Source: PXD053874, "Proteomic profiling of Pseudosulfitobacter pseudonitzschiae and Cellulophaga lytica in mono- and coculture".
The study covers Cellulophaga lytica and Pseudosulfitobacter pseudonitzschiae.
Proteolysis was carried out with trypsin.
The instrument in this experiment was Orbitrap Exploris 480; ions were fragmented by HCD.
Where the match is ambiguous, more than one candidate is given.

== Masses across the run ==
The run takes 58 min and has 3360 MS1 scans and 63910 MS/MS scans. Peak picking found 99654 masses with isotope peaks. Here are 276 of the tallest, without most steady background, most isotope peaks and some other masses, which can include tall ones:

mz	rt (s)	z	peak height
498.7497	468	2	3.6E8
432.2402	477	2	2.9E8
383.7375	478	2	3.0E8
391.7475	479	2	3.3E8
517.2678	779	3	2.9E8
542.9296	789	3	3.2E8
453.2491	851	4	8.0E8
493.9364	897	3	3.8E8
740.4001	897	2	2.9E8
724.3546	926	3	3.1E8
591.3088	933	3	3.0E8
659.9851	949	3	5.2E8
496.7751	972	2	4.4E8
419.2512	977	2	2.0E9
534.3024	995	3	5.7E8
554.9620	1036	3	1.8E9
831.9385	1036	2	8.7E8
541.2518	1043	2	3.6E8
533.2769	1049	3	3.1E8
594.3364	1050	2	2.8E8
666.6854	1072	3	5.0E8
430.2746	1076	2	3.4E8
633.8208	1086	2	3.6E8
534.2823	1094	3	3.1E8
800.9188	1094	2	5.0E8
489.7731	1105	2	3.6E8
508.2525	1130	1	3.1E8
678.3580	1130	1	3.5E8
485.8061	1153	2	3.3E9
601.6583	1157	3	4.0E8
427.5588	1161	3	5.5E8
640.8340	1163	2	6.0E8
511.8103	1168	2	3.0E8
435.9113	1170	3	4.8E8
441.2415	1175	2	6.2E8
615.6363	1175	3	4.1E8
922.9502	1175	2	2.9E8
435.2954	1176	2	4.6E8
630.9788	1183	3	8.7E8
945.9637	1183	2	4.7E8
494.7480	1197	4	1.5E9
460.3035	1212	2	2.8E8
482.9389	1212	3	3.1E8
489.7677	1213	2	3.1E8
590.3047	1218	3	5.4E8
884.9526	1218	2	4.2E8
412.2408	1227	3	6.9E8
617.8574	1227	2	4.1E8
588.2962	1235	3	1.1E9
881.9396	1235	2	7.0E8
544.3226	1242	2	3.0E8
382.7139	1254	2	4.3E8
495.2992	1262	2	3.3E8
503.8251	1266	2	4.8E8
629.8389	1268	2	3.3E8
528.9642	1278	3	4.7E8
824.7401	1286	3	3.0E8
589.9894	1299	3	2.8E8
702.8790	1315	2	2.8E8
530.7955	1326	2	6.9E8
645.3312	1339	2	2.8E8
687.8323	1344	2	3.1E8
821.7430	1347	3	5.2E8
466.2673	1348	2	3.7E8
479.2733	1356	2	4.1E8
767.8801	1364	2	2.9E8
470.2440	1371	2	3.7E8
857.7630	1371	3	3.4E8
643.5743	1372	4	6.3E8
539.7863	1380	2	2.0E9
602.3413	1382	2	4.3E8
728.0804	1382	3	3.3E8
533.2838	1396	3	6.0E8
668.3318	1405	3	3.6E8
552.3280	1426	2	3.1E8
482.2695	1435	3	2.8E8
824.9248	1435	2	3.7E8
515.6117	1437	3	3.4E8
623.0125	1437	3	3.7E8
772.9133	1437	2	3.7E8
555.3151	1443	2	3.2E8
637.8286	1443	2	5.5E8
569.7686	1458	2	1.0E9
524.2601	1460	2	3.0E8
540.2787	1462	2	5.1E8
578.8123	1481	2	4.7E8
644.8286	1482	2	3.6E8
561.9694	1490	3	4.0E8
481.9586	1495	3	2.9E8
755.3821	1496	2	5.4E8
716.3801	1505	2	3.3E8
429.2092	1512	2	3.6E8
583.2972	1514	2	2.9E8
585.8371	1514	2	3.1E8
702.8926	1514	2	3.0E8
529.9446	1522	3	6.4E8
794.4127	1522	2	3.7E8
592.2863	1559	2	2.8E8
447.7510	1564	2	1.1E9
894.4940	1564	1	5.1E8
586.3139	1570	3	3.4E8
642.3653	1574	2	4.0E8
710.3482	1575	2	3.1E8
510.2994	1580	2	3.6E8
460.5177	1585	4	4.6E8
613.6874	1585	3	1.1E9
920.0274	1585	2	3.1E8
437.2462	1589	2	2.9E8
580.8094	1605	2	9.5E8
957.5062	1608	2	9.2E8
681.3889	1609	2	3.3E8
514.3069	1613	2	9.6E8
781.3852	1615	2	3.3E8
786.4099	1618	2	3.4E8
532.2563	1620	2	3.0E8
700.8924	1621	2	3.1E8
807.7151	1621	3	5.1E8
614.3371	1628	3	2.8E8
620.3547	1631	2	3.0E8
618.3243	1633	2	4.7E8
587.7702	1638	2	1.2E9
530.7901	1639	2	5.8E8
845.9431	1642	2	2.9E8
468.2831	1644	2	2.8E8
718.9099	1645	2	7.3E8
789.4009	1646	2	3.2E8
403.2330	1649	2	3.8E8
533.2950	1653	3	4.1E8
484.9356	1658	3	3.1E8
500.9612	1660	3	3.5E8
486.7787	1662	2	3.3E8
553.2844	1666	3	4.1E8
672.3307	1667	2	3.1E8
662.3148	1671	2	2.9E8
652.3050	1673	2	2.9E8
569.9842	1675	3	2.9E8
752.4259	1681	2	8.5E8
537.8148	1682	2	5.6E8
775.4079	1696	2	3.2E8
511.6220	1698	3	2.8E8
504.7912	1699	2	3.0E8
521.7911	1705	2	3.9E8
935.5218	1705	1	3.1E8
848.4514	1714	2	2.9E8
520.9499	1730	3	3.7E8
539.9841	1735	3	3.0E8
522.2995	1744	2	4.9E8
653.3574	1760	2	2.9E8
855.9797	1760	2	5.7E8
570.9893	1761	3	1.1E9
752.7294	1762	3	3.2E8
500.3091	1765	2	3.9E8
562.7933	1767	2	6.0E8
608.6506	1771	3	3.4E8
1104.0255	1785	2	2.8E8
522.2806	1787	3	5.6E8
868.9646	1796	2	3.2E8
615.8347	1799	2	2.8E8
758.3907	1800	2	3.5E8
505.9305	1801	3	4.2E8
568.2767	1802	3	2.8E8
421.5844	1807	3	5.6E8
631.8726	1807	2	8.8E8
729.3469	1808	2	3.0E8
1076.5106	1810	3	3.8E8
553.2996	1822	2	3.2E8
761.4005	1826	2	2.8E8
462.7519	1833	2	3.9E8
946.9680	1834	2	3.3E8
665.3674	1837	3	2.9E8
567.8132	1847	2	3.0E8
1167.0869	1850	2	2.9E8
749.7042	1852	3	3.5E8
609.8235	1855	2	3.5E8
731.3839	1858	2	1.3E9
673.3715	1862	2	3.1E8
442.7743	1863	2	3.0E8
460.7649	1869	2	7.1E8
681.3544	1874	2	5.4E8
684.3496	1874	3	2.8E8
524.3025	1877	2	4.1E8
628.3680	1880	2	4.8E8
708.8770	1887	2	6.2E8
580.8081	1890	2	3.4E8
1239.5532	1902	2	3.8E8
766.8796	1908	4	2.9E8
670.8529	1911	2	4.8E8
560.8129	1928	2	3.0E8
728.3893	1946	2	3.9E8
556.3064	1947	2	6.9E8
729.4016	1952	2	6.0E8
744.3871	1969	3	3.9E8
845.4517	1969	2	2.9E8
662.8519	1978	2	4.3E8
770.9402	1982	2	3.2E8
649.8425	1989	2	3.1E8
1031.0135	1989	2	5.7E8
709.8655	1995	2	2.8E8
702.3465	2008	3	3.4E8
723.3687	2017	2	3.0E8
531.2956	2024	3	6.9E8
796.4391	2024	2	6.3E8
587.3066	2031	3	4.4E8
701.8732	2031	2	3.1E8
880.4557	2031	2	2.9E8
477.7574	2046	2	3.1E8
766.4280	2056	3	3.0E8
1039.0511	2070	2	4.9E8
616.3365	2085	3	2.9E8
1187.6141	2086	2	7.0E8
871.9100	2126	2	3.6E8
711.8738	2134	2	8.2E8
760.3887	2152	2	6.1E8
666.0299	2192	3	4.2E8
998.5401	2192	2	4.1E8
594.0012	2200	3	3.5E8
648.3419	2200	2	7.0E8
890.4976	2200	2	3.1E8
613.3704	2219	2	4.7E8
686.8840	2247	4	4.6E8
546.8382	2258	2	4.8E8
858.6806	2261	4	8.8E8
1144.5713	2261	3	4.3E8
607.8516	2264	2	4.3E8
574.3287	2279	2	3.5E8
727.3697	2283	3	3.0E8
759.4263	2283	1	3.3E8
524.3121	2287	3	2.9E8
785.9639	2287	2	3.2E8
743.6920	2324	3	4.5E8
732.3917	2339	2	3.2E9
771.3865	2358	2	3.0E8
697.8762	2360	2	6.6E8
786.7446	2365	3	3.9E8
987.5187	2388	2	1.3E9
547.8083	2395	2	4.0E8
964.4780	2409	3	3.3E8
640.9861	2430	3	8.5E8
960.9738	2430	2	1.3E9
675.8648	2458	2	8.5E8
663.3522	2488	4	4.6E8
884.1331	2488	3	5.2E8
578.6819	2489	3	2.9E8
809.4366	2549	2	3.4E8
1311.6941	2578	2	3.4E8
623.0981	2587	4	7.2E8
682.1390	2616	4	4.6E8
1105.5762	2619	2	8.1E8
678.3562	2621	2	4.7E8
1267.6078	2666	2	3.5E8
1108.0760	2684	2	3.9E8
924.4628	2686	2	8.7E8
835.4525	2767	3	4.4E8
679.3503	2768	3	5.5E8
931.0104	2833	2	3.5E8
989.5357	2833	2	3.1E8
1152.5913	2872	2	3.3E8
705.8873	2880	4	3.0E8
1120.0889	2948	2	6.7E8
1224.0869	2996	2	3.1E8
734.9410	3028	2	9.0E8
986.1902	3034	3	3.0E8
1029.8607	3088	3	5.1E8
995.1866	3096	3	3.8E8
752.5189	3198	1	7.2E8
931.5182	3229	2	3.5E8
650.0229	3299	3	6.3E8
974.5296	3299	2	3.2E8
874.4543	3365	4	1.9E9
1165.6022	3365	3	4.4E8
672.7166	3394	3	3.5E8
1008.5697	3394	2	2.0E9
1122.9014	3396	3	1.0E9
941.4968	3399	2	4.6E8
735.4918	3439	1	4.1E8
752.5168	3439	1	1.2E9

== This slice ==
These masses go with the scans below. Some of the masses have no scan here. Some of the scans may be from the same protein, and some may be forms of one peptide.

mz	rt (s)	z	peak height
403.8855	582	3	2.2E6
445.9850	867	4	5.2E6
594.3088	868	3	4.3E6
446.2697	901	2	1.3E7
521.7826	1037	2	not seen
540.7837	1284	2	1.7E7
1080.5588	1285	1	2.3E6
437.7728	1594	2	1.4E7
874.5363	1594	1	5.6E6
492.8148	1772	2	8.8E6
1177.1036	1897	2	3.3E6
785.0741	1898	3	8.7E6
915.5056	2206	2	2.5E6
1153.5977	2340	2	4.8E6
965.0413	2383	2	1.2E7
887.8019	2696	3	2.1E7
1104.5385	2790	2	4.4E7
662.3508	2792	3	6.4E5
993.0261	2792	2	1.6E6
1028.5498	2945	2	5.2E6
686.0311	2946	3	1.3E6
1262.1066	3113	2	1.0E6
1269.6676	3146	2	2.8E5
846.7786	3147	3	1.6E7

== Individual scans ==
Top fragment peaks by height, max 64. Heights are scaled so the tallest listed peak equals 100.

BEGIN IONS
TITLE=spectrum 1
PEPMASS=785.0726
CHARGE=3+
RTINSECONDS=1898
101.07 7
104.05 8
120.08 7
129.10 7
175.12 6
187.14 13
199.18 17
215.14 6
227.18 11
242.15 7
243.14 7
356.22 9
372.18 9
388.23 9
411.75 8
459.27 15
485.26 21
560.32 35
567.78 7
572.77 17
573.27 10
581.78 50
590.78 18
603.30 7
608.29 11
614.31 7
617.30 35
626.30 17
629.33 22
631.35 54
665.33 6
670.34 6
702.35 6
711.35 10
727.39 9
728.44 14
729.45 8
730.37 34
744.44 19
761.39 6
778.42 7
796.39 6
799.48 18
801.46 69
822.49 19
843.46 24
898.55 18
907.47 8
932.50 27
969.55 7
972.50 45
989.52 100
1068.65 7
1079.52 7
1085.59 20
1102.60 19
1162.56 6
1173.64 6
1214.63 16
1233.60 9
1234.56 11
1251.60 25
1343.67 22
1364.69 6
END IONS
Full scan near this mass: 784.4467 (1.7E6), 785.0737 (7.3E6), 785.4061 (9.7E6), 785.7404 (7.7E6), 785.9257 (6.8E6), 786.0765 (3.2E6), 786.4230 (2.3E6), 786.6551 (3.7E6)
Proposed peptide: QITHGQLEDGTAIGMGLATAVNR
Assignment confidence: almost certain
Explained peaks: 101.07 (a1); 104.05 (M immonium); 175.12 (y1); 187.14 (IT-CO internal); 215.14 (IT internal); 242.15 (b2); 243.14 (LE internal); 388.23 (y3); 459.27 (y4); 560.32 (y5); 581.78 (b11-H2O^2+); 590.78 (b11^2+); 617.30 (b12-H2O^2+); 626.30 (b12^2+); 629.33 (y13-NH3^2+); 631.35 (y6); 665.33 (b6); 702.35 (b14-H2O^2+); 711.35 (b14^2+); 744.44 (y7); 761.39 (b7-NH3); 778.42 (b7); 796.39 (b16-H2O^2+); 801.46 (y8); 907.47 (b8); 932.50 (y9); 972.50 (y10-NH3); 989.52 (y10); 1079.52 (b10); 1085.59 (y11-NH3); 1102.60 (y11); 1162.56 (b11-H2O); 1173.64 (y12); 1233.60 (b12-H2O); 1234.56 (b12-NH3); 1251.60 (b12); 1364.69 (b13)
Further peaks fit a co-eluting peptide: IIEEIEITPEEVR [z=2] - 227.18 (b2); 356.22 (b3); 485.26 (b4); 727.39 (b6); 730.37 (y6); 843.46 (y7); 1214.63 (y10); 1343.67 (y11)

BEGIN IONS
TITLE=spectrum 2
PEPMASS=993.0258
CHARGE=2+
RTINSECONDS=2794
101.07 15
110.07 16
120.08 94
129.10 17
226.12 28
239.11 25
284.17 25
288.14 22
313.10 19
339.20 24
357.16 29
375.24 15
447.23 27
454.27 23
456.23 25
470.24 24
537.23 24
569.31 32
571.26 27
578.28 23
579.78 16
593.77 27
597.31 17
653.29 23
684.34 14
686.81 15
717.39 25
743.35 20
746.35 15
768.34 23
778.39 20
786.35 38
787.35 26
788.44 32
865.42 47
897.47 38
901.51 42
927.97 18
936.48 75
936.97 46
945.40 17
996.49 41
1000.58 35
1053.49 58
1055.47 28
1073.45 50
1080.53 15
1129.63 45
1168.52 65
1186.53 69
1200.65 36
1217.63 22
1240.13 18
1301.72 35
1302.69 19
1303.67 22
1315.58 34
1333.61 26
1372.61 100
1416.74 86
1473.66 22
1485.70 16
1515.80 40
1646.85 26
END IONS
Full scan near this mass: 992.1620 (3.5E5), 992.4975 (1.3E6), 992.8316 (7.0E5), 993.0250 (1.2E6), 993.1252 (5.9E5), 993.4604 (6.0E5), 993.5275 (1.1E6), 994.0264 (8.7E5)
Proposed peptide: IPQMVDTAEVLANLDLSR
Assignment confidence: almost certain
Explained peaks: 101.07 (Q immonium); 339.20 (b3); 357.16 (PQM internal); 375.24 (y3); 456.23 (PQMV internal); 470.24 (b4); 569.31 (b5); 571.26 (PQMVD internal); 684.34 (b6); 717.39 (y6); 788.44 (y7); 901.51 (y8); 927.97 (y17-NH3^2+); 936.48 (y17^2+); 1000.58 (y9); 1129.63 (y10); 1200.65 (y11); 1301.72 (y12); 1416.74 (y13); 1515.80 (y14); 1646.85 (y15)

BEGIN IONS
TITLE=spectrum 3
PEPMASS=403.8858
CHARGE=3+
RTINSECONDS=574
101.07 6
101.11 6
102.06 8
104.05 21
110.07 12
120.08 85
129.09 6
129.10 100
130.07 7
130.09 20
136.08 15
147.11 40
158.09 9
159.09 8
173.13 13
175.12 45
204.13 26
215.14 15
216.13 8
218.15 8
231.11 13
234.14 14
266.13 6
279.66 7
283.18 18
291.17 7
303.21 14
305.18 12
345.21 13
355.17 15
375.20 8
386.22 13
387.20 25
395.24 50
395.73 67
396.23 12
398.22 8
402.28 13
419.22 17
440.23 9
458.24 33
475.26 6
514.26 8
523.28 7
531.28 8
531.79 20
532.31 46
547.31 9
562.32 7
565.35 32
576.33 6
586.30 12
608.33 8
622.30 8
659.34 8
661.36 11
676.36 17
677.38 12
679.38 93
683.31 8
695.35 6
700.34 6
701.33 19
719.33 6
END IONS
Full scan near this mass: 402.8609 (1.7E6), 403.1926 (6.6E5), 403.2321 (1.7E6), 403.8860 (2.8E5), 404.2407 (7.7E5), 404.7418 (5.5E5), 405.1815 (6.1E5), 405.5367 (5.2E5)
Proposed peptide: FGAHLHTTPTK
Assignment confidence: more likely than not
Explained peaks: 101.11 (K immonium); 110.07 (H immonium); 120.08 (F immonium); 129.10 (y1-H2O); 130.09 (y1-NH3); 147.11 (y1); 345.21 (y3); 398.22 (precursor-NH3^3+); 523.28 (y10-NH3^2+); 531.79 (y10^2+); 547.31 (y5)
Further peaks fit a co-eluting peptide: KFLNASK [z=2] - 234.14 (y2); 305.18 (y3); 419.22 (y4); 532.31 (y5); 661.36 (b6); 679.38 (y6)

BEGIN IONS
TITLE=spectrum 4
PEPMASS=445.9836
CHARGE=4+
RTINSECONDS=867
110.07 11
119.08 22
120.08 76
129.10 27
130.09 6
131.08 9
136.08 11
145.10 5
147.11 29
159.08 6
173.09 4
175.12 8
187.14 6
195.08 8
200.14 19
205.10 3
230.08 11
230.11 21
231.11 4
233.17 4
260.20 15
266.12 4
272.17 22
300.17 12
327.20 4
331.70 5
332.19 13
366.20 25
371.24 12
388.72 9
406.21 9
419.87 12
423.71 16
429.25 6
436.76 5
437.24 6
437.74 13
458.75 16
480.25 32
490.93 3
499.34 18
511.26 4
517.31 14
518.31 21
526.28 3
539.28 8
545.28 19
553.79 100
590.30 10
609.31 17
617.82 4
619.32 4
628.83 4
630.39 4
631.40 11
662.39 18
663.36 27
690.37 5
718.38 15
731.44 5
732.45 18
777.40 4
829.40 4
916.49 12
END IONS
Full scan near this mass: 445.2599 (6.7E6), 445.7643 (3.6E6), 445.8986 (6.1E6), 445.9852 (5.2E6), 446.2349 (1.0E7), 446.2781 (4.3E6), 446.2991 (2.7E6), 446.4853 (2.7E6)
Proposed peptide: FGAHLHTTPTKWQEK
Assignment confidence: almost certain
Explained peaks: 110.07 (H immonium); 120.08 (F immonium); 129.10 (y1-H2O); 130.09 (y1-NH3); 147.11 (y1); 205.10 (b2); 266.12 (GAH internal); 327.20 (PTK internal); 458.75 (y7^2+); 526.28 (b5); 545.28 (y14^3+); 590.30 (y4); 619.32 (y10-H2O^2+); 718.38 (y5); 916.49 (y7)

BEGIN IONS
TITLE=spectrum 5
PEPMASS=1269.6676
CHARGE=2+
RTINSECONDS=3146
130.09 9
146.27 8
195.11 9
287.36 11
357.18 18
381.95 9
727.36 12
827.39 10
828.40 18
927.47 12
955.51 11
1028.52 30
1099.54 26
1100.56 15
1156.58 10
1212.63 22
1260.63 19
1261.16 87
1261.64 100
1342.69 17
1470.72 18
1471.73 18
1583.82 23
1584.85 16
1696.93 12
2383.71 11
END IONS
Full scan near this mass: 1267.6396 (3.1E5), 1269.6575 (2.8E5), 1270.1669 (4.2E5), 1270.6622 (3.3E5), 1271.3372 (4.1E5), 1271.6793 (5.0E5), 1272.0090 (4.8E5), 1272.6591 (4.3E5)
Proposed peptide: QVEIDEKLLEEIATVTGGQYFR
Assignment confidence: highly likely
Explained peaks: 357.18 (b3); 727.36 (y6); 828.40 (y7); 927.47 (y8); 955.51 (b8); 1028.52 (y9); 1099.54 (y10); 1100.56 (b20-NH3^2+); 1212.63 (y11); 1260.63 (precursor-H2O^2+); 1261.16 (precursor-NH3^2+); 1470.72 (y13); 1471.73 (y13 isotope); 1583.82 (y14)

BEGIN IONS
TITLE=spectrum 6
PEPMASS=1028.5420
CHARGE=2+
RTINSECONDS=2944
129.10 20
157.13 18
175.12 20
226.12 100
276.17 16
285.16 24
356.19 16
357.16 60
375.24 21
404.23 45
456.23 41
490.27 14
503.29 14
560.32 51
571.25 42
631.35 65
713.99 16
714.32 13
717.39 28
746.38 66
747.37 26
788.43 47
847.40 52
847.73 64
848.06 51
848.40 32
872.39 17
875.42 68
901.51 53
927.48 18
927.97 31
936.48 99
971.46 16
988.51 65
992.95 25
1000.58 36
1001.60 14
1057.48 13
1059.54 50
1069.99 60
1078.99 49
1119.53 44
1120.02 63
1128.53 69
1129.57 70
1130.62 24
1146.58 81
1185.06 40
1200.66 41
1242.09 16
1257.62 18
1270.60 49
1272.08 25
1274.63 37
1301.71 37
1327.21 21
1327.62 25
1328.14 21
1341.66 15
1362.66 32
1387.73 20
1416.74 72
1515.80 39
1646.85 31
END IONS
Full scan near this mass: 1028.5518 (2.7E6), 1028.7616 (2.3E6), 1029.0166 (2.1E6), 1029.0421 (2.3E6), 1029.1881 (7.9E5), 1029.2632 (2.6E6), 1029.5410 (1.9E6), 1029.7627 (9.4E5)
Compared with scan 2, this peptide measures about 71.03 Da heavier. Shared peaks include that scan's y8, y9, y11, y12, y13, y14, y15 and y17^2+.
Proposed peptide: AIPQMVDTAEVLANLDLSR
Assignment confidence: almost certain
Explained peaks: 157.13 (a2); 175.12 (y1); 357.16 (PQM internal); 375.24 (y3); 456.23 (PQMV internal); 490.27 (y4); 571.25 (PQMVD internal); 717.39 (y6); 788.43 (y7); 901.51 (y8); 927.48 (y17-H2O^2+); 927.97 (y17-NH3^2+); 936.48 (y17^2+); 1000.58 (y9); 1200.66 (y11); 1301.71 (y12); 1416.74 (y13); 1515.80 (y14); 1646.85 (y15)

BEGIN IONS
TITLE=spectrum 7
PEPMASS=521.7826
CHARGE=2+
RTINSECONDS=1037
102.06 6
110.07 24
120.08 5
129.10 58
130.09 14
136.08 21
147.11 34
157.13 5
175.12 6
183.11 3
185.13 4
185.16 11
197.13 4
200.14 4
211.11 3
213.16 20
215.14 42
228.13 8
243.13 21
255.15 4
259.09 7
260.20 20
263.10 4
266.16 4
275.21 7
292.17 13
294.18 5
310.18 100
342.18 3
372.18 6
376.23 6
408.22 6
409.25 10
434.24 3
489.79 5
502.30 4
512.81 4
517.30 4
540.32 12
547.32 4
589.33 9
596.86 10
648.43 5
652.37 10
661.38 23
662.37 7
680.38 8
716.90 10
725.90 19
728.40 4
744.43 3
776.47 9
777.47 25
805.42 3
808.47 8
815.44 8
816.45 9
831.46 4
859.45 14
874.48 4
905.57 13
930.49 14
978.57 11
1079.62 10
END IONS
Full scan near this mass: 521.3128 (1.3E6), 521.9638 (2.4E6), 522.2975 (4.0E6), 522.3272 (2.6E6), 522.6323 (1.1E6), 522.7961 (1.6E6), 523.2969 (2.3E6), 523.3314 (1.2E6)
Proposed peptide: LNYYTQLK
Assignment confidence: about even
Explained peaks: 129.10 (y1-H2O); 130.09 (y1-NH3); 136.08 (Y immonium); 147.11 (y1); 200.14 (a2); 211.11 (b2-NH3); 228.13 (b2); 260.20 (y2); 408.22 (y6^2+); 652.37 (y5); 815.44 (y6); 816.45 (y6 isotope)

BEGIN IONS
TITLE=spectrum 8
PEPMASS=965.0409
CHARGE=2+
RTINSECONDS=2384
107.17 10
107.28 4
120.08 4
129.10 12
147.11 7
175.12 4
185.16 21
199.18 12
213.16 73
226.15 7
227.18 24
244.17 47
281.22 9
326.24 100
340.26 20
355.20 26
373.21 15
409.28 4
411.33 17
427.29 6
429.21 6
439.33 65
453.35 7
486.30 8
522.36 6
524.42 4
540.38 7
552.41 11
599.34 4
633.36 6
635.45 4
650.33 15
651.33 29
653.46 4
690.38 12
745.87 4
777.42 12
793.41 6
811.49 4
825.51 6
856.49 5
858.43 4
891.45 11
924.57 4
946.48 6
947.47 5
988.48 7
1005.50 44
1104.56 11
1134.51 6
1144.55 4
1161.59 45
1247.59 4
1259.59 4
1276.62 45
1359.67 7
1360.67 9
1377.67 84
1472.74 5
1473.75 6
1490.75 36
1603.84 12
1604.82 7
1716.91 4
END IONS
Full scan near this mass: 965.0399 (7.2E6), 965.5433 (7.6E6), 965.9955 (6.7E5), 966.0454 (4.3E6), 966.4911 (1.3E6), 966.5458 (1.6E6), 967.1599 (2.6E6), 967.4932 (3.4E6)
Proposed peptide: VIILLTDGVNNSGFIEPK
Assignment confidence: almost certain
Explained peaks: 120.08 (F immonium); 129.10 (y1-H2O); 147.11 (y1); 185.16 (a2); 199.18 (II-CO internal); 213.16 (b2); 226.15 (y2-H2O); 227.18 (II internal); 244.17 (y2); 326.24 (b3); 340.26 (IIL internal); 355.20 (y3-H2O); 373.21 (y3); 411.33 (a4); 439.33 (b4); 453.35 (IILL internal); 486.30 (y4); 524.42 (a5); 552.41 (b5); 633.36 (y5); 635.45 (b6-H2O); 653.46 (b6); 690.38 (y6); 745.87 (y14^2+); 777.42 (y7); 793.41 (y15-H2O^2+); 825.51 (b8); 891.45 (y8); 924.57 (b9); 988.48 (y9-NH3); 1005.50 (y9); 1104.56 (y10); 1144.55 (y11-NH3); 1161.59 (y11); 1259.59 (y12-NH3); 1276.62 (y12); 1359.67 (y13-H2O); 1360.67 (y13-H2O isotope); 1377.67 (y13); 1472.74 (y14-H2O); 1473.75 (y14-H2O isotope); 1490.75 (y14); 1603.84 (y15); 1716.91 (y16)

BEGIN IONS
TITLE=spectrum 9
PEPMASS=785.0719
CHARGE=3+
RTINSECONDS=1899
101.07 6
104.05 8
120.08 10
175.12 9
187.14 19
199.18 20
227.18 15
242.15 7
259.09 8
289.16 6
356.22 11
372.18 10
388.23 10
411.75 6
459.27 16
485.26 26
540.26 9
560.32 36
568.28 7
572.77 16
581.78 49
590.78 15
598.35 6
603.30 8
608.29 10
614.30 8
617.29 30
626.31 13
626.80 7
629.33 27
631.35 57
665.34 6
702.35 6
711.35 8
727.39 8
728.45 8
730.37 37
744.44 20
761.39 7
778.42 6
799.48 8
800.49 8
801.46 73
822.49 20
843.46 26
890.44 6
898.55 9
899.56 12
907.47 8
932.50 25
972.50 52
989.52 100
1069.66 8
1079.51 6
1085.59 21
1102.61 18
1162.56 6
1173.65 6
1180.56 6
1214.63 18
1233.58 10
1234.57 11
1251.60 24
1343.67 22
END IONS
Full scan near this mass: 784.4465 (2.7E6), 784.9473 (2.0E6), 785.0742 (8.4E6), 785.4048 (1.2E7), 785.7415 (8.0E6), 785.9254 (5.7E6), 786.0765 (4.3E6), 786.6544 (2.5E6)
The same precursor as scan 1 and at about the same time. Recurring here: scan 1's y5, y6, y7, y8, y9, y10, y11 and y12.
Proposed peptide: QITHGQLEDGTAIGMGLATAVNR
Assignment confidence: almost certain
Explained peaks: 101.07 (a1); 104.05 (M immonium); 175.12 (y1); 242.15 (b2); 289.16 (y2); 388.23 (y3); 459.27 (y4); 540.26 (b10^2+); 560.32 (y5); 581.78 (b11-H2O^2+); 590.78 (b11^2+); 617.29 (b12-H2O^2+); 626.31 (b12^2+); 631.35 (y6); 665.34 (b6); 702.35 (b14-H2O^2+); 711.35 (b14^2+); 744.44 (y7); 761.39 (b7-NH3); 778.42 (b7); 801.46 (y8); 890.44 (b8-NH3); 907.47 (b8); 932.50 (y9); 972.50 (y10-NH3); 989.52 (y10); 1079.51 (b10); 1085.59 (y11-NH3); 1102.61 (y11); 1162.56 (b11-H2O); 1173.65 (y12); 1180.56 (b11); 1233.58 (b12-H2O); 1234.57 (b12-NH3); 1251.60 (b12)
Further peaks fit a co-eluting peptide: IIEEIEITPEEVR [z=2] - 227.18 (b2); 356.22 (b3); 485.26 (b4); 598.35 (b5); 629.33 (y5); 727.39 (b6); 730.37 (y6); 843.46 (y7); 1214.63 (y10); 1343.67 (y11)

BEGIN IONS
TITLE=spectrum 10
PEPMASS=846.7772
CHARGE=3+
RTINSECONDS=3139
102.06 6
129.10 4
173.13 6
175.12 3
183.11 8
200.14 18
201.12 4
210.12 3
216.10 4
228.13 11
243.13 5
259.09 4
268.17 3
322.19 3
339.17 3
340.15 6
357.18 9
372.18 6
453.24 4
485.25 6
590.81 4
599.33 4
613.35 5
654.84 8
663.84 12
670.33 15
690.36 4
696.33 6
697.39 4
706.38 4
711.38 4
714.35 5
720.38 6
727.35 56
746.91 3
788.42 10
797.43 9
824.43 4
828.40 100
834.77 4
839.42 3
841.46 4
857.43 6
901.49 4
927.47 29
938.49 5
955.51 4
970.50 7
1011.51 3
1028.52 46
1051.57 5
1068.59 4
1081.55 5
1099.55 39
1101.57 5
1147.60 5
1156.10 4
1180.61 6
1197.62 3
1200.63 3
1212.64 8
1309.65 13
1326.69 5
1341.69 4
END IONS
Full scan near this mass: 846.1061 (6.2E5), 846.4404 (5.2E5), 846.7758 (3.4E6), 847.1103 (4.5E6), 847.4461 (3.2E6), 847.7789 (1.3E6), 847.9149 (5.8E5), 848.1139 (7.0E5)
The same neutral mass as scan 5, at another charge and at about the same time. The peaks in common include that scan's b3, b8, y6, y7, y8, y9, y10 and y11.
Proposed peptide: QVEIDEKLLEEIATVTGGQYFR
Assignment confidence: almost certain
Explained peaks: 102.06 (E immonium); 173.13 (TV-CO internal); 175.12 (y1); 183.11 (TV-H2O internal); 200.14 (a2); 201.12 (TV internal); 210.12 (b2-H2O); 216.10 (TGG internal); 228.13 (b2); 243.13 (EI internal); 259.09 (EE internal); 322.19 (y2); 339.17 (b3-H2O); 340.15 (b3-NH3); 357.18 (b3); 372.18 (LEE internal); 453.24 (b4-NH3); 485.25 (y3); 590.81 (b10-NH3^2+); 654.84 (b11-H2O^2+); 663.84 (b11^2+); 670.33 (y5); 696.33 (b6-H2O); 711.38 (b12-H2O^2+); 720.38 (b12^2+); 727.35 (y6); 746.91 (b13-H2O^2+); 797.43 (b14-H2O^2+); 828.40 (y7); 927.47 (y8); 938.49 (b8-NH3); 955.51 (b8); 1028.52 (y9); 1051.57 (b9-NH3); 1068.59 (b9); 1081.55 (y10-H2O); 1099.55 (y10); 1147.60 (y20-NH3^2+); 1156.10 (y20^2+); 1180.61 (b10-NH3); 1197.62 (b10); 1212.64 (y11); 1309.65 (b11-NH3); 1326.69 (b11); 1341.69 (y12)

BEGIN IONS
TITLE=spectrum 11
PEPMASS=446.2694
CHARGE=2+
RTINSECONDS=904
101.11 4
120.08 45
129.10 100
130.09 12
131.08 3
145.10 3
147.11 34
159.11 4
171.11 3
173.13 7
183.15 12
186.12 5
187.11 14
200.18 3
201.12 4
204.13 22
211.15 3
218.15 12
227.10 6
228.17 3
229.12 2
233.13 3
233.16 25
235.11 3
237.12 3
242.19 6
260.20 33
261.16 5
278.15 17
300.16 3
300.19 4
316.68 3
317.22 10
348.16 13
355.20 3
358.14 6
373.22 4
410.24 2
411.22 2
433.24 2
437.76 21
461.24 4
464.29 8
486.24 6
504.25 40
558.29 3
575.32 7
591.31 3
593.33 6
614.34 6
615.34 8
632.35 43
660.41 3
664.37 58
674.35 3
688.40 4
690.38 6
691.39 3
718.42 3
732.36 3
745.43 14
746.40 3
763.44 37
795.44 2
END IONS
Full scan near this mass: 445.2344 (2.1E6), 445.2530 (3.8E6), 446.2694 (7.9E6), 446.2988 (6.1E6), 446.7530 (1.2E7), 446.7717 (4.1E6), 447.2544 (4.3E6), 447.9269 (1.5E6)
Proposed peptide: KVAADFIK
Assignment confidence: almost certain
Explained peaks: 101.11 (a1); 120.08 (F immonium); 129.10 (y1-H2O); 130.09 (y1-NH3); 147.11 (y1); 171.11 (VA internal); 200.18 (a2); 211.15 (b2-NH3); 228.17 (b2); 233.16 (FI-CO internal); 242.19 (y2-H2O); 260.20 (y2); 261.16 (FI internal); 316.68 (b6^2+); 373.22 (b7^2+); 437.76 (precursor-NH3^2+); 575.32 (y5-H2O); 593.33 (y5); 614.34 (b6-H2O); 632.35 (b6); 664.37 (y6); 745.43 (b7); 763.44 (y7)

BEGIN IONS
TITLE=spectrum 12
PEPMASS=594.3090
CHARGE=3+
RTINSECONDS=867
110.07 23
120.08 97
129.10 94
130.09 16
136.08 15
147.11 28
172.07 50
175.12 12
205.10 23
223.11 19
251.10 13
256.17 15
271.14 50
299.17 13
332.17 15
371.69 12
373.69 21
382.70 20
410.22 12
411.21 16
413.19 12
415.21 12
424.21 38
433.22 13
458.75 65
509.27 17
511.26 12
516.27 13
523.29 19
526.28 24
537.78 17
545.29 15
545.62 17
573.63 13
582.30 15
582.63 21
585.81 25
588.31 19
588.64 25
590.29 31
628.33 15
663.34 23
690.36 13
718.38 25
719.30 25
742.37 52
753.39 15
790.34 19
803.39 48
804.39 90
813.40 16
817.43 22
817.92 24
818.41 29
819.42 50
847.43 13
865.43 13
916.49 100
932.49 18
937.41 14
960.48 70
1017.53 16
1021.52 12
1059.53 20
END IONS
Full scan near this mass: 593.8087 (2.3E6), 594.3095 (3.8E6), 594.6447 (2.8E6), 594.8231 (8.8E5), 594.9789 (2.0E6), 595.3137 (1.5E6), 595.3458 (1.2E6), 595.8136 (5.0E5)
The same neutral mass as scan 4, at another charge and at about the same time. Recurring here: scan 4's b2, b5, y1, y4, y5, y7, y7^2+ and y14^3+.
Proposed peptide: FGAHLHTTPTKWQEK
Assignment confidence: almost certain
Explained peaks: 110.07 (H immonium); 120.08 (F immonium); 129.10 (y1-H2O); 130.09 (y1-NH3); 147.11 (y1); 205.10 (b2); 332.17 (b6^2+); 373.69 (b7-H2O^2+); 382.70 (b7^2+); 410.22 (y6^2+); 413.19 (b4); 424.21 (b8-H2O^2+); 433.22 (b8^2+); 458.75 (y7^2+); 509.27 (y8^2+); 526.28 (b5); 545.29 (y14^3+); 588.31 (precursor-H2O^3+); 588.64 (precursor-NH3^3+); 590.29 (y4); 628.33 (y10^2+); 663.34 (b6); 718.38 (y5); 753.39 (b13^2+); 817.43 (y14^2+); 817.92 (y14^2+ isotope); 847.43 (b8-H2O); 865.43 (b8); 916.49 (y7); 1017.53 (y8)

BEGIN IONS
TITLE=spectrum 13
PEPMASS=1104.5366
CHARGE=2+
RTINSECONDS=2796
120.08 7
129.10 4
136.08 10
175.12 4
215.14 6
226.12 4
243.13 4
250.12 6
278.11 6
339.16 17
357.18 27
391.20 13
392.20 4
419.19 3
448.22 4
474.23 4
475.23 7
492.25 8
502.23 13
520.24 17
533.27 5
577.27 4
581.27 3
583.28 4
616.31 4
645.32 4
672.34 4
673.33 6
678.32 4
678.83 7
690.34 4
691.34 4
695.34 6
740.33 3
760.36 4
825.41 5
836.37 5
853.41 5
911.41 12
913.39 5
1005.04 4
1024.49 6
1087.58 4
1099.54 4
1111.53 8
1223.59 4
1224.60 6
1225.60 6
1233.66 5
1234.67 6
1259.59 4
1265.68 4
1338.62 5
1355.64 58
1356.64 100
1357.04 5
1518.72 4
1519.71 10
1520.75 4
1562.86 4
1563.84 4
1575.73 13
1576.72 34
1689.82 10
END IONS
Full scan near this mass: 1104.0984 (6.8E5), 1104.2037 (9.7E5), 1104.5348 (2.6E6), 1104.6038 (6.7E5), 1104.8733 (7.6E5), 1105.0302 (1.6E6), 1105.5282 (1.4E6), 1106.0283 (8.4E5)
Proposed peptide: EINYLGYPFSISENFQMR
Assignment confidence: highly likely
Explained peaks: 120.08 (F immonium); 136.08 (Y immonium); 175.12 (y1); 215.14 (a2); 243.13 (b2); 250.12 (NY-CO internal); 278.11 (NY internal); 339.16 (b3-H2O); 357.18 (b3); 391.20 (INY internal); 448.22 (NYLG internal); 492.25 (a4); 502.23 (b4-H2O); 520.24 (b4); 672.34 (b6-H2O); 673.33 (b6-NH3); 690.34 (b6); 695.34 (y5); 853.41 (b7); 911.41 (y7); 1024.49 (y8); 1111.53 (y9); 1338.62 (y11-NH3); 1355.64 (y11); 1518.72 (y12); 1575.73 (y13)

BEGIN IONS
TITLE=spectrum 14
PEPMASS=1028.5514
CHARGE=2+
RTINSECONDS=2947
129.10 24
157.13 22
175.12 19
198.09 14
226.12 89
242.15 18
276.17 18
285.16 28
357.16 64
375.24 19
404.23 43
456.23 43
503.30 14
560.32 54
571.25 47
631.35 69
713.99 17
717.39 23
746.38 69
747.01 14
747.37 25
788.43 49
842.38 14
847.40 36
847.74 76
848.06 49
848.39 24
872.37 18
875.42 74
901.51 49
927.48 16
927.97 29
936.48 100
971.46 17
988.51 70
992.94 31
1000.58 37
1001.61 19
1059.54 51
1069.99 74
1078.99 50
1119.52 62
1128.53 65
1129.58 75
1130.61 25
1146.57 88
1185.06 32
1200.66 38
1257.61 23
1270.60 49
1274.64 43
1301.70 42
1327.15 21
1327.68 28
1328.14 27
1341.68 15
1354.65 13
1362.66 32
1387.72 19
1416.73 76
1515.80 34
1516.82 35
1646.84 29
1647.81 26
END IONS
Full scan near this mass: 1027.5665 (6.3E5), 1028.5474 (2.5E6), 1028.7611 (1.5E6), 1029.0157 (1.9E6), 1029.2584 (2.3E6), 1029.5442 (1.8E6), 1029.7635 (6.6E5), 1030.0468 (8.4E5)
Same precursor as scan 6 and at about the same time. The peaks in common include scan 6's y8, y9, y11, y12, y13, y14, y15 and y17^2+.
Proposed peptide: AIPQMVDTAEVLANLDLSR
Assignment confidence: highly likely
Explained peaks: 157.13 (a2); 175.12 (y1); 357.16 (PQM internal); 375.24 (y3); 456.23 (PQMV internal); 571.25 (PQMVD internal); 717.39 (y6); 788.43 (y7); 901.51 (y8); 927.48 (b9); 927.97 (y17-NH3^2+); 936.48 (y17^2+); 1000.58 (y9); 1200.66 (y11); 1301.70 (y12); 1416.73 (y13); 1515.80 (y14); 1516.82 (y14 isotope); 1646.84 (y15)

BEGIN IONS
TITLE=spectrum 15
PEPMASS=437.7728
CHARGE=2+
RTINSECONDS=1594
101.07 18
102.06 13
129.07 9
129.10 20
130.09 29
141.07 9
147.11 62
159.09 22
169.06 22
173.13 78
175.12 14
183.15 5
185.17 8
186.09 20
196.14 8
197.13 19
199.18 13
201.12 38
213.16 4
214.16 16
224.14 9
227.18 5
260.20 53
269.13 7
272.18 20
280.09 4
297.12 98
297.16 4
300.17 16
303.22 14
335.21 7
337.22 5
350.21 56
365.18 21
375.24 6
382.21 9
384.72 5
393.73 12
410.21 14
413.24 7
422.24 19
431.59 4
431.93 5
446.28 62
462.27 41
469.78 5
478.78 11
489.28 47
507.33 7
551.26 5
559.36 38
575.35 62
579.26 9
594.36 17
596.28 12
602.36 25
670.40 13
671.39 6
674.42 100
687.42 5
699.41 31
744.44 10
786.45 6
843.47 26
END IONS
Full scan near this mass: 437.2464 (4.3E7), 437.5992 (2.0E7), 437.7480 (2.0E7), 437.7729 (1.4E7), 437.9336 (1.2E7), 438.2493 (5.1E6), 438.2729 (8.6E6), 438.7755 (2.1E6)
Proposed peptide: SIVLSSLR
Assignment confidence: highly likely
Explained peaks: 173.13 (a2); 175.12 (y1); 201.12 (b2); 375.24 (y3); 462.27 (y4); 575.35 (y5); 674.42 (y6)
Further peaks fit a co-eluting peptide: EGQLWIK [z=2] - 147.11 (y1); 260.20 (y2); 446.28 (y3); 559.36 (y4); 687.42 (y5); 744.44 (y6)

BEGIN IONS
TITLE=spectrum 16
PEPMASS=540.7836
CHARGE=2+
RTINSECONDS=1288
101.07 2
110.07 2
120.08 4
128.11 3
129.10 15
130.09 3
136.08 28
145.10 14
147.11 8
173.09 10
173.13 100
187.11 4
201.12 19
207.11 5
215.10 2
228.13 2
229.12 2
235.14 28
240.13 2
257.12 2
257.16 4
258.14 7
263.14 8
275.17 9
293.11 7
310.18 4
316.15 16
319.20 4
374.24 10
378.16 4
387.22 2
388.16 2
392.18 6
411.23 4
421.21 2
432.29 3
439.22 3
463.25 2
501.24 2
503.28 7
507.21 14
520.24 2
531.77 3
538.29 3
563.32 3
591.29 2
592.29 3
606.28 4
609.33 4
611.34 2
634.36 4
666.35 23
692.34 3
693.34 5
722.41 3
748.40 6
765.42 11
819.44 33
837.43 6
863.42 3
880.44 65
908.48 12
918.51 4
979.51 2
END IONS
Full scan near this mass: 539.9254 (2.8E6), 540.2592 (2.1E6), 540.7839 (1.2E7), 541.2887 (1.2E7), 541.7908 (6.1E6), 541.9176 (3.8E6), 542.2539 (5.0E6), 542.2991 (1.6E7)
Proposed peptide: TAADLAVEYK
Assignment confidence: almost certain
Explained peaks: 129.10 (y1-H2O); 130.09 (y1-NH3); 136.08 (Y immonium); 145.10 (a2); 147.11 (y1); 173.09 (b2); 310.18 (y2); 392.18 (VEY internal); 421.21 (y3-H2O); 439.22 (y3); 538.29 (y4); 592.29 (y5-NH3); 609.33 (y5); 722.41 (y6); 837.43 (y7); 908.48 (y8); 979.51 (y9)
Further peaks fit a co-eluting peptide: SIDVYEVQK [z=2] - 201.12 (b2); 275.17 (y2); 316.15 (b3); 374.24 (y3); 503.28 (y4); 666.35 (y5); 765.42 (y6); 880.44 (y7)

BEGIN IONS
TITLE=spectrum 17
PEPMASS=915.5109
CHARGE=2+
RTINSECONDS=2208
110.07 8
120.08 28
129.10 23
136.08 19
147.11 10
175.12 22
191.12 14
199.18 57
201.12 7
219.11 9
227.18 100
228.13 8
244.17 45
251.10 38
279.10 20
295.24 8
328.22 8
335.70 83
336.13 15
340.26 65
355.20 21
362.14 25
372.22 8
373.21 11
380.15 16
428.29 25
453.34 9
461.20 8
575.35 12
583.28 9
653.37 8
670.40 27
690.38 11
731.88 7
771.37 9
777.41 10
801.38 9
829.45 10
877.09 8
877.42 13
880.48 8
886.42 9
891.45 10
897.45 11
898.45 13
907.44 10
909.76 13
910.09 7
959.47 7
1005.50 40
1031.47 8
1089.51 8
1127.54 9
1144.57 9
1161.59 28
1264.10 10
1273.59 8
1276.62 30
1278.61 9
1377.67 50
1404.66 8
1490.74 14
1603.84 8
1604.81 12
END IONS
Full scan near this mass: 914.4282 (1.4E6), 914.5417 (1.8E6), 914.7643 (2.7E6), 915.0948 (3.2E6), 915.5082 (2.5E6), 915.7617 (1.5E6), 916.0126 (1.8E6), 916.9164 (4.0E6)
Relative to scan 8, the neutral mass is about 99.06 Da lighter. Recurring here: scan 8's y7, y8, y9, y11, y12, y13, y14 and y15. Moved by the same mass: scan 8's b4 to 340.26 (b3 here).
Proposed peptide: IILLTDGVNNSGFIEPK
Assignment confidence: almost certain
Explained peaks: 120.08 (F immonium); 129.10 (y1-H2O); 147.11 (y1); 199.18 (a2); 227.18 (b2); 244.17 (y2); 328.22 (LLT internal); 340.26 (b3); 355.20 (y3-H2O); 373.21 (y3); 453.34 (b4); 690.38 (y6); 777.41 (y7); 891.45 (y8); 1005.50 (y9); 1144.57 (y11-NH3); 1161.59 (y11); 1276.62 (y12); 1377.67 (y13); 1490.74 (y14); 1603.84 (y15)

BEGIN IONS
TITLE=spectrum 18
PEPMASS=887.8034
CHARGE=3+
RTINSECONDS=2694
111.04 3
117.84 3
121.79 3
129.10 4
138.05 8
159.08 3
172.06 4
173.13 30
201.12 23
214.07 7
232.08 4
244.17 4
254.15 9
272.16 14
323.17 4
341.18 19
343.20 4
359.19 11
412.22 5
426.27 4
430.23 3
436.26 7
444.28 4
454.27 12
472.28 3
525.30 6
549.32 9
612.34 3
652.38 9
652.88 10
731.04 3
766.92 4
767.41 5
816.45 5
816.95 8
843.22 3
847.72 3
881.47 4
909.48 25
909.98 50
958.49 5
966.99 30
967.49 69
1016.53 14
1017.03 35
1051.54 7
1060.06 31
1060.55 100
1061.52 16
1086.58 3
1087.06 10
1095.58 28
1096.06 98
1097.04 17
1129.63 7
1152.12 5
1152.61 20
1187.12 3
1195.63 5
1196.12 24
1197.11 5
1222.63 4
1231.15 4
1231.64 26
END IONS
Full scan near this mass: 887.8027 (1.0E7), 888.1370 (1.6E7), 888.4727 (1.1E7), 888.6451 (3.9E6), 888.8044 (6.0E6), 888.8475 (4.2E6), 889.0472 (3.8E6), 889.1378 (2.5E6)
Proposed peptide: no peptide assigned

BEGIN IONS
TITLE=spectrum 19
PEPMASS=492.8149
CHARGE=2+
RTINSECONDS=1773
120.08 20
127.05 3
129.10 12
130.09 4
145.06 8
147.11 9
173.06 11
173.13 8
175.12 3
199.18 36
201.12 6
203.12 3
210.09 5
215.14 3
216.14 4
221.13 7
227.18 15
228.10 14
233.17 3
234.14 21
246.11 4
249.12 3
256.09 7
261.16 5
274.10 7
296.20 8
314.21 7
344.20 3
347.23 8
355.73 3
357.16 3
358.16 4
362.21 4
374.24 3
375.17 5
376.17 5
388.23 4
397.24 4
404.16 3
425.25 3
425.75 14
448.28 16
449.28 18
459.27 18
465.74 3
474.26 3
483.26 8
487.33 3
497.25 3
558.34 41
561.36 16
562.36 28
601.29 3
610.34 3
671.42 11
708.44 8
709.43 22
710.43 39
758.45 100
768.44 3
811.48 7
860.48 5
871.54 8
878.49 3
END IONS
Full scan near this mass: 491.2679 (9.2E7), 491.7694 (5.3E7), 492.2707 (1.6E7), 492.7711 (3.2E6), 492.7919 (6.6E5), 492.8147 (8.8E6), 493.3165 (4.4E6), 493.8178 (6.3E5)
Proposed peptide: LLSIVANVR
Assignment confidence: almost certain
Explained peaks: 175.12 (y1); 199.18 (a2); 227.18 (b2); 296.20 (b3-H2O); 314.21 (b3); 388.23 (y3); 459.27 (y4); 558.34 (y5); 671.42 (y6); 758.45 (y7); 871.54 (y8)
Further peaks fit a co-eluting peptide: DGTFLTLSK [z=2] - 147.11 (y1); 173.06 (b2); 234.14 (y2); 274.10 (b3); 347.23 (y3); 448.28 (y4); 561.36 (y5)

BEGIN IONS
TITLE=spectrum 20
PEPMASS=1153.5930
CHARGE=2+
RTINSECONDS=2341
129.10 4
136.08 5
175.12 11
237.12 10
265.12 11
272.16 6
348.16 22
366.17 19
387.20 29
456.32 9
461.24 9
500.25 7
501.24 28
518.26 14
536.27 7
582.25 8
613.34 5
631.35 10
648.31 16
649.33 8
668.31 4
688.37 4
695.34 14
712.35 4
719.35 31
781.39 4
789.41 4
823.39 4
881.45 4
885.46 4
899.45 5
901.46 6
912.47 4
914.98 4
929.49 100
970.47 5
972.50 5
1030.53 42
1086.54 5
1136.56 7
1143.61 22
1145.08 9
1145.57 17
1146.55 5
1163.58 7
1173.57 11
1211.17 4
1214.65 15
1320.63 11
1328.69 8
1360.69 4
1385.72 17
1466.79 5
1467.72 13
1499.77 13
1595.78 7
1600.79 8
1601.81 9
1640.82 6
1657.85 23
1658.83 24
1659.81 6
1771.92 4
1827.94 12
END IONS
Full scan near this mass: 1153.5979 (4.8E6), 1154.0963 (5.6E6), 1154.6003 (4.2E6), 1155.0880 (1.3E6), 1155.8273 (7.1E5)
Proposed peptide: TYTIGLGTNGNALTPIAFNPDR
Assignment confidence: almost certain
Explained peaks: 136.08 (Y immonium); 175.12 (y1); 237.12 (a2); 265.12 (b2); 272.16 (TIG internal); 348.16 (b3-H2O); 366.17 (b3); 387.20 (y3); 461.24 (b4-H2O); 501.24 (y4); 518.26 (b5-H2O); 536.27 (b5); 631.35 (b6-H2O); 648.31 (y5); 688.37 (b7-H2O); 719.35 (y6); 789.41 (b8-H2O); 912.47 (y8-NH3); 929.49 (y8); 1030.53 (y9); 1143.61 (y10); 1145.08 (precursor-NH3^2+); 1145.57 (b12-H2O); 1146.55 (b12-NH3); 1163.58 (b12); 1214.65 (y11); 1328.69 (y12); 1360.69 (b14-NH3); 1385.72 (y13); 1499.77 (y14); 1600.79 (y15); 1640.82 (y16-NH3); 1657.85 (y16); 1827.94 (y18)
Further peaks fit a co-eluting peptide: QLENNLQFFSNASEDNPLVK [z=2] - 456.32 (y4); 972.50 (y9); 1086.54 (y10); 1173.57 (y11); 1467.72 (y13); 1595.78 (y14)

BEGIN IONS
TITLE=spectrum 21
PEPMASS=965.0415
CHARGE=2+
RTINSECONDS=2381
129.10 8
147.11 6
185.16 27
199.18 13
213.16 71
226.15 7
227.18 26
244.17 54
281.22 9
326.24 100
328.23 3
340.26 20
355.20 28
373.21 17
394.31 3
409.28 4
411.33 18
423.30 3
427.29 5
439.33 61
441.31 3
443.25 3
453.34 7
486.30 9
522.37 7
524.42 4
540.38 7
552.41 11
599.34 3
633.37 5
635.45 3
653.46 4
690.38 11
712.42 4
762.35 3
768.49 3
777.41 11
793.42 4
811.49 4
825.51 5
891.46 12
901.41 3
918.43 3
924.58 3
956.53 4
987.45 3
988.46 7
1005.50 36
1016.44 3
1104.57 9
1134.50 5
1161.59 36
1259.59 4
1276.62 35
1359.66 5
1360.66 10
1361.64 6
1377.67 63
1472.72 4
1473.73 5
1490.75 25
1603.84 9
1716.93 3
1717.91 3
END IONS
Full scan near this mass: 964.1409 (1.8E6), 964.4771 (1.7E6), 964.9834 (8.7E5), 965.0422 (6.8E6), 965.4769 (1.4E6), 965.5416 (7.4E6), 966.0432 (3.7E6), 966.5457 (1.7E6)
Same precursor as scan 8 and at about the same time. Shared peaks include that scan's y9, y10, y11, y12, y13, y14, y15 and y16.
Proposed peptide: VIILLTDGVNNSGFIEPK
Assignment confidence: almost certain
Explained peaks: 129.10 (y1-H2O); 147.11 (y1); 185.16 (a2); 199.18 (II-CO internal); 213.16 (b2); 226.15 (y2-H2O); 227.18 (II internal); 244.17 (y2); 326.24 (b3); 328.23 (LLT internal); 340.26 (IIL internal); 355.20 (y3-H2O); 373.21 (y3); 411.33 (a4); 439.33 (b4); 441.31 (ILLT internal); 443.25 (LLTD internal); 453.34 (IILL internal); 486.30 (y4); 524.42 (a5); 552.41 (b5); 635.45 (b6-H2O); 653.46 (b6); 690.38 (y6); 768.49 (b7); 777.41 (y7); 793.42 (y15-H2O^2+); 825.51 (b8); 891.46 (y8); 924.58 (b9); 956.53 (precursor-NH3^2+); 1005.50 (y9); 1104.57 (y10); 1161.59 (y11); 1259.59 (y12-NH3); 1276.62 (y12); 1359.66 (y13-H2O); 1377.67 (y13); 1473.73 (y14-NH3); 1490.75 (y14); 1603.84 (y15); 1716.93 (y16)

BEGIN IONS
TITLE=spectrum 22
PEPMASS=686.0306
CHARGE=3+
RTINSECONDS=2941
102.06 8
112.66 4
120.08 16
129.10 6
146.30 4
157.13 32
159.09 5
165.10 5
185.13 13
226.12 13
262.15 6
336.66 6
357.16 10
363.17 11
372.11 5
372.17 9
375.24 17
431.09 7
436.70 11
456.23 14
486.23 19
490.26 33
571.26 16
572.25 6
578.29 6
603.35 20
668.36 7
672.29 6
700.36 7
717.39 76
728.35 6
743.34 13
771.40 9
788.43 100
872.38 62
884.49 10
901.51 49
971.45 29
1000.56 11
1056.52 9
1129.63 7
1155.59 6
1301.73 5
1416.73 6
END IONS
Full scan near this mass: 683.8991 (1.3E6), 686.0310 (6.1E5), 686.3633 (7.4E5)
Same neutral mass as scan 6, at another charge and at about the same time. Shared peaks include scan 6's y3, y4, y6, y7, y8, y9 and y13.
Proposed peptide: AIPQMVDTAEVLANLDLSR
Assignment confidence: almost certain
Explained peaks: 102.06 (E immonium); 157.13 (a2); 185.13 (b2); 226.12 (PQ internal); 262.15 (y2); 357.16 (PQM internal); 375.24 (y3); 456.23 (PQMV internal); 490.26 (y4); 571.26 (PQMVD internal); 603.35 (y5); 700.36 (y6-NH3); 717.39 (y6); 771.40 (y7-NH3); 788.43 (y7); 884.49 (y8-NH3); 901.51 (y8); 1000.56 (y9); 1056.52 (b10); 1129.63 (y10); 1155.59 (b11); 1416.73 (y13)

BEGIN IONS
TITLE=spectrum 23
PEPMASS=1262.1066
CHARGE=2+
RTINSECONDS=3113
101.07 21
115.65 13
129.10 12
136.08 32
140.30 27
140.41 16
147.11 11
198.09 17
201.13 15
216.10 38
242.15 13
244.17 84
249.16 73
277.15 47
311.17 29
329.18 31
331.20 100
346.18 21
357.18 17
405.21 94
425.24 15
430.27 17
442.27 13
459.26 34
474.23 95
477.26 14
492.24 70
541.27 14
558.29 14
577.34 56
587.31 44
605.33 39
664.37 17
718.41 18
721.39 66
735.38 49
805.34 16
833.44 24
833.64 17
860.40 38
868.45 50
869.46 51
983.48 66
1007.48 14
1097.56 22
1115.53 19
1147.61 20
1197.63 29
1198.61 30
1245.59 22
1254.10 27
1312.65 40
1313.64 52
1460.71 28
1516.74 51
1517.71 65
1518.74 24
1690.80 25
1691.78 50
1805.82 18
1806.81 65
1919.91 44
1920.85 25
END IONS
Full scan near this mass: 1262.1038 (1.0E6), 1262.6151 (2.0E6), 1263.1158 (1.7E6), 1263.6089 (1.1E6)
Proposed peptide: YIQSLLDC[+71.0371]GFDTIDFGSFVSPK
Assignment confidence: highly likely
Explained peaks: 101.07 (Q immonium); 129.10 (y1-H2O); 136.08 (Y immonium); 147.11 (y1); 198.09 (QS-H2O internal); 201.13 (SL internal); 216.10 (QS internal); 242.15 (IQ internal); 244.17 (y2); 249.16 (a2); 277.15 (b2); 311.17 (IQS-H2O internal); 329.18 (IQS internal); 331.20 (y3); 405.21 (b3); 430.27 (y4); 442.27 (IQSL internal); 474.23 (b4-H2O); 492.24 (b4); 577.34 (y5); 587.31 (b5-H2O); 605.33 (b5); 664.37 (y6); 718.41 (b6); 721.39 (y7); 833.44 (b7); 868.45 (y8); 869.46 (y8 isotope); 983.48 (y9); 1007.48 (b8); 1115.53 (y20-NH3^2+); 1197.63 (y11); 1312.65 (y12); 1313.64 (y12 isotope); 1516.74 (y14); 1690.80 (y15); 1805.82 (y16)

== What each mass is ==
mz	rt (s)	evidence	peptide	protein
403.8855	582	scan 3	FGAHLHTTPTK (uncertain)	Hydroxymethylglutaryl-CoA lyase (F0RFZ6), if the peptide is right
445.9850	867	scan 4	FGAHLHTTPTKWQEK	Hydroxymethylglutaryl-CoA lyase (F0RFZ6)
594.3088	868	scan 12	FGAHLHTTPTKWQEK	Hydroxymethylglutaryl-CoA lyase (F0RFZ6)
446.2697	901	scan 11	KVAADFIK	von Willebrand factor type A (F0RFM2)
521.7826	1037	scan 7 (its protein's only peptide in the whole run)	LNYYTQLK (uncertain)	Tetratricopeptide TPR_1 repeat-containing protein (F0RCY9), if the peptide is right (rests on one peptide)
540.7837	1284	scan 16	TAADLAVEYK	von Willebrand factor type A (F0RFM2)
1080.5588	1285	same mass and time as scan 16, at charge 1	TAADLAVEYK	von Willebrand factor type A (F0RFM2)
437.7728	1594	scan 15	SIVLSSLR	von Willebrand factor type A (F0RFM2)
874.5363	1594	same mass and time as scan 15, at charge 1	SIVLSSLR	von Willebrand factor type A (F0RFM2)
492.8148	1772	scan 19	LLSIVANVR	Hydroxymethylglutaryl-CoA lyase (F0RFZ6)
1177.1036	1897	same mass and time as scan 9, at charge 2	QITHGQLEDGTAIGMGLATAVNR	von Willebrand factor type A (F0RFM2)
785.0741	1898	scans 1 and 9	QITHGQLEDGTAIGMGLATAVNR	von Willebrand factor type A (F0RFM2)
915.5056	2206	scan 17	IILLTDGVNNSGFIEPK	von Willebrand factor type A (F0RFM2)
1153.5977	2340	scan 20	TYTIGLGTNGNALTPIAFNPDR	von Willebrand factor type A (F0RFM2)
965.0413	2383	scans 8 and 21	VIILLTDGVNNSGFIEPK	von Willebrand factor type A (F0RFM2)
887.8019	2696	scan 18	unknown	-
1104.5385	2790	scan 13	EINYLGYPFSISENFQMR	Hydroxymethylglutaryl-CoA lyase (F0RFZ6)
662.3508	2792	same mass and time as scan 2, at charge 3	IPQMVDTAEVLANLDLSR	Hydroxymethylglutaryl-CoA lyase (F0RFZ6)
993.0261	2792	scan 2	IPQMVDTAEVLANLDLSR	Hydroxymethylglutaryl-CoA lyase (F0RFZ6)
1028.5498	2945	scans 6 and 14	AIPQMVDTAEVLANLDLSR	Hydroxymethylglutaryl-CoA lyase (F0RFZ6)
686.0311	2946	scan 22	AIPQMVDTAEVLANLDLSR	Hydroxymethylglutaryl-CoA lyase (F0RFZ6)
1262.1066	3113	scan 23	YIQSLLDC[+71.0371]GFDTIDFGSFVSPK	Hydroxymethylglutaryl-CoA lyase (F0RFZ6)
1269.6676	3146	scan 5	QVEIDEKLLEEIATVTGGQYFR	von Willebrand factor type A (F0RFM2)
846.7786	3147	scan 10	QVEIDEKLLEEIATVTGGQYFR	von Willebrand factor type A (F0RFM2)

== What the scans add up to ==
- Scans 1, 5, 8, 9, 10, 11, 15, 16, 17, 20 and 21: 8 peptides of von Willebrand factor type A (Celly_1142, F0RFM2). These scans cover residues 118-125, 152-182, 192-219, 222-243 and 251-272 of its 332 residues.
- Scans 2, 4, 6, 12, 13, 14, 19, 22 and 23: 6 peptides of Hydroxymethylglutaryl-CoA lyase (Celly_0121, F0RFZ6). These scans cover residues 30-70, 75-83, 93-110 and 203-217 of its 288 residues. Scan 3 may belong here too.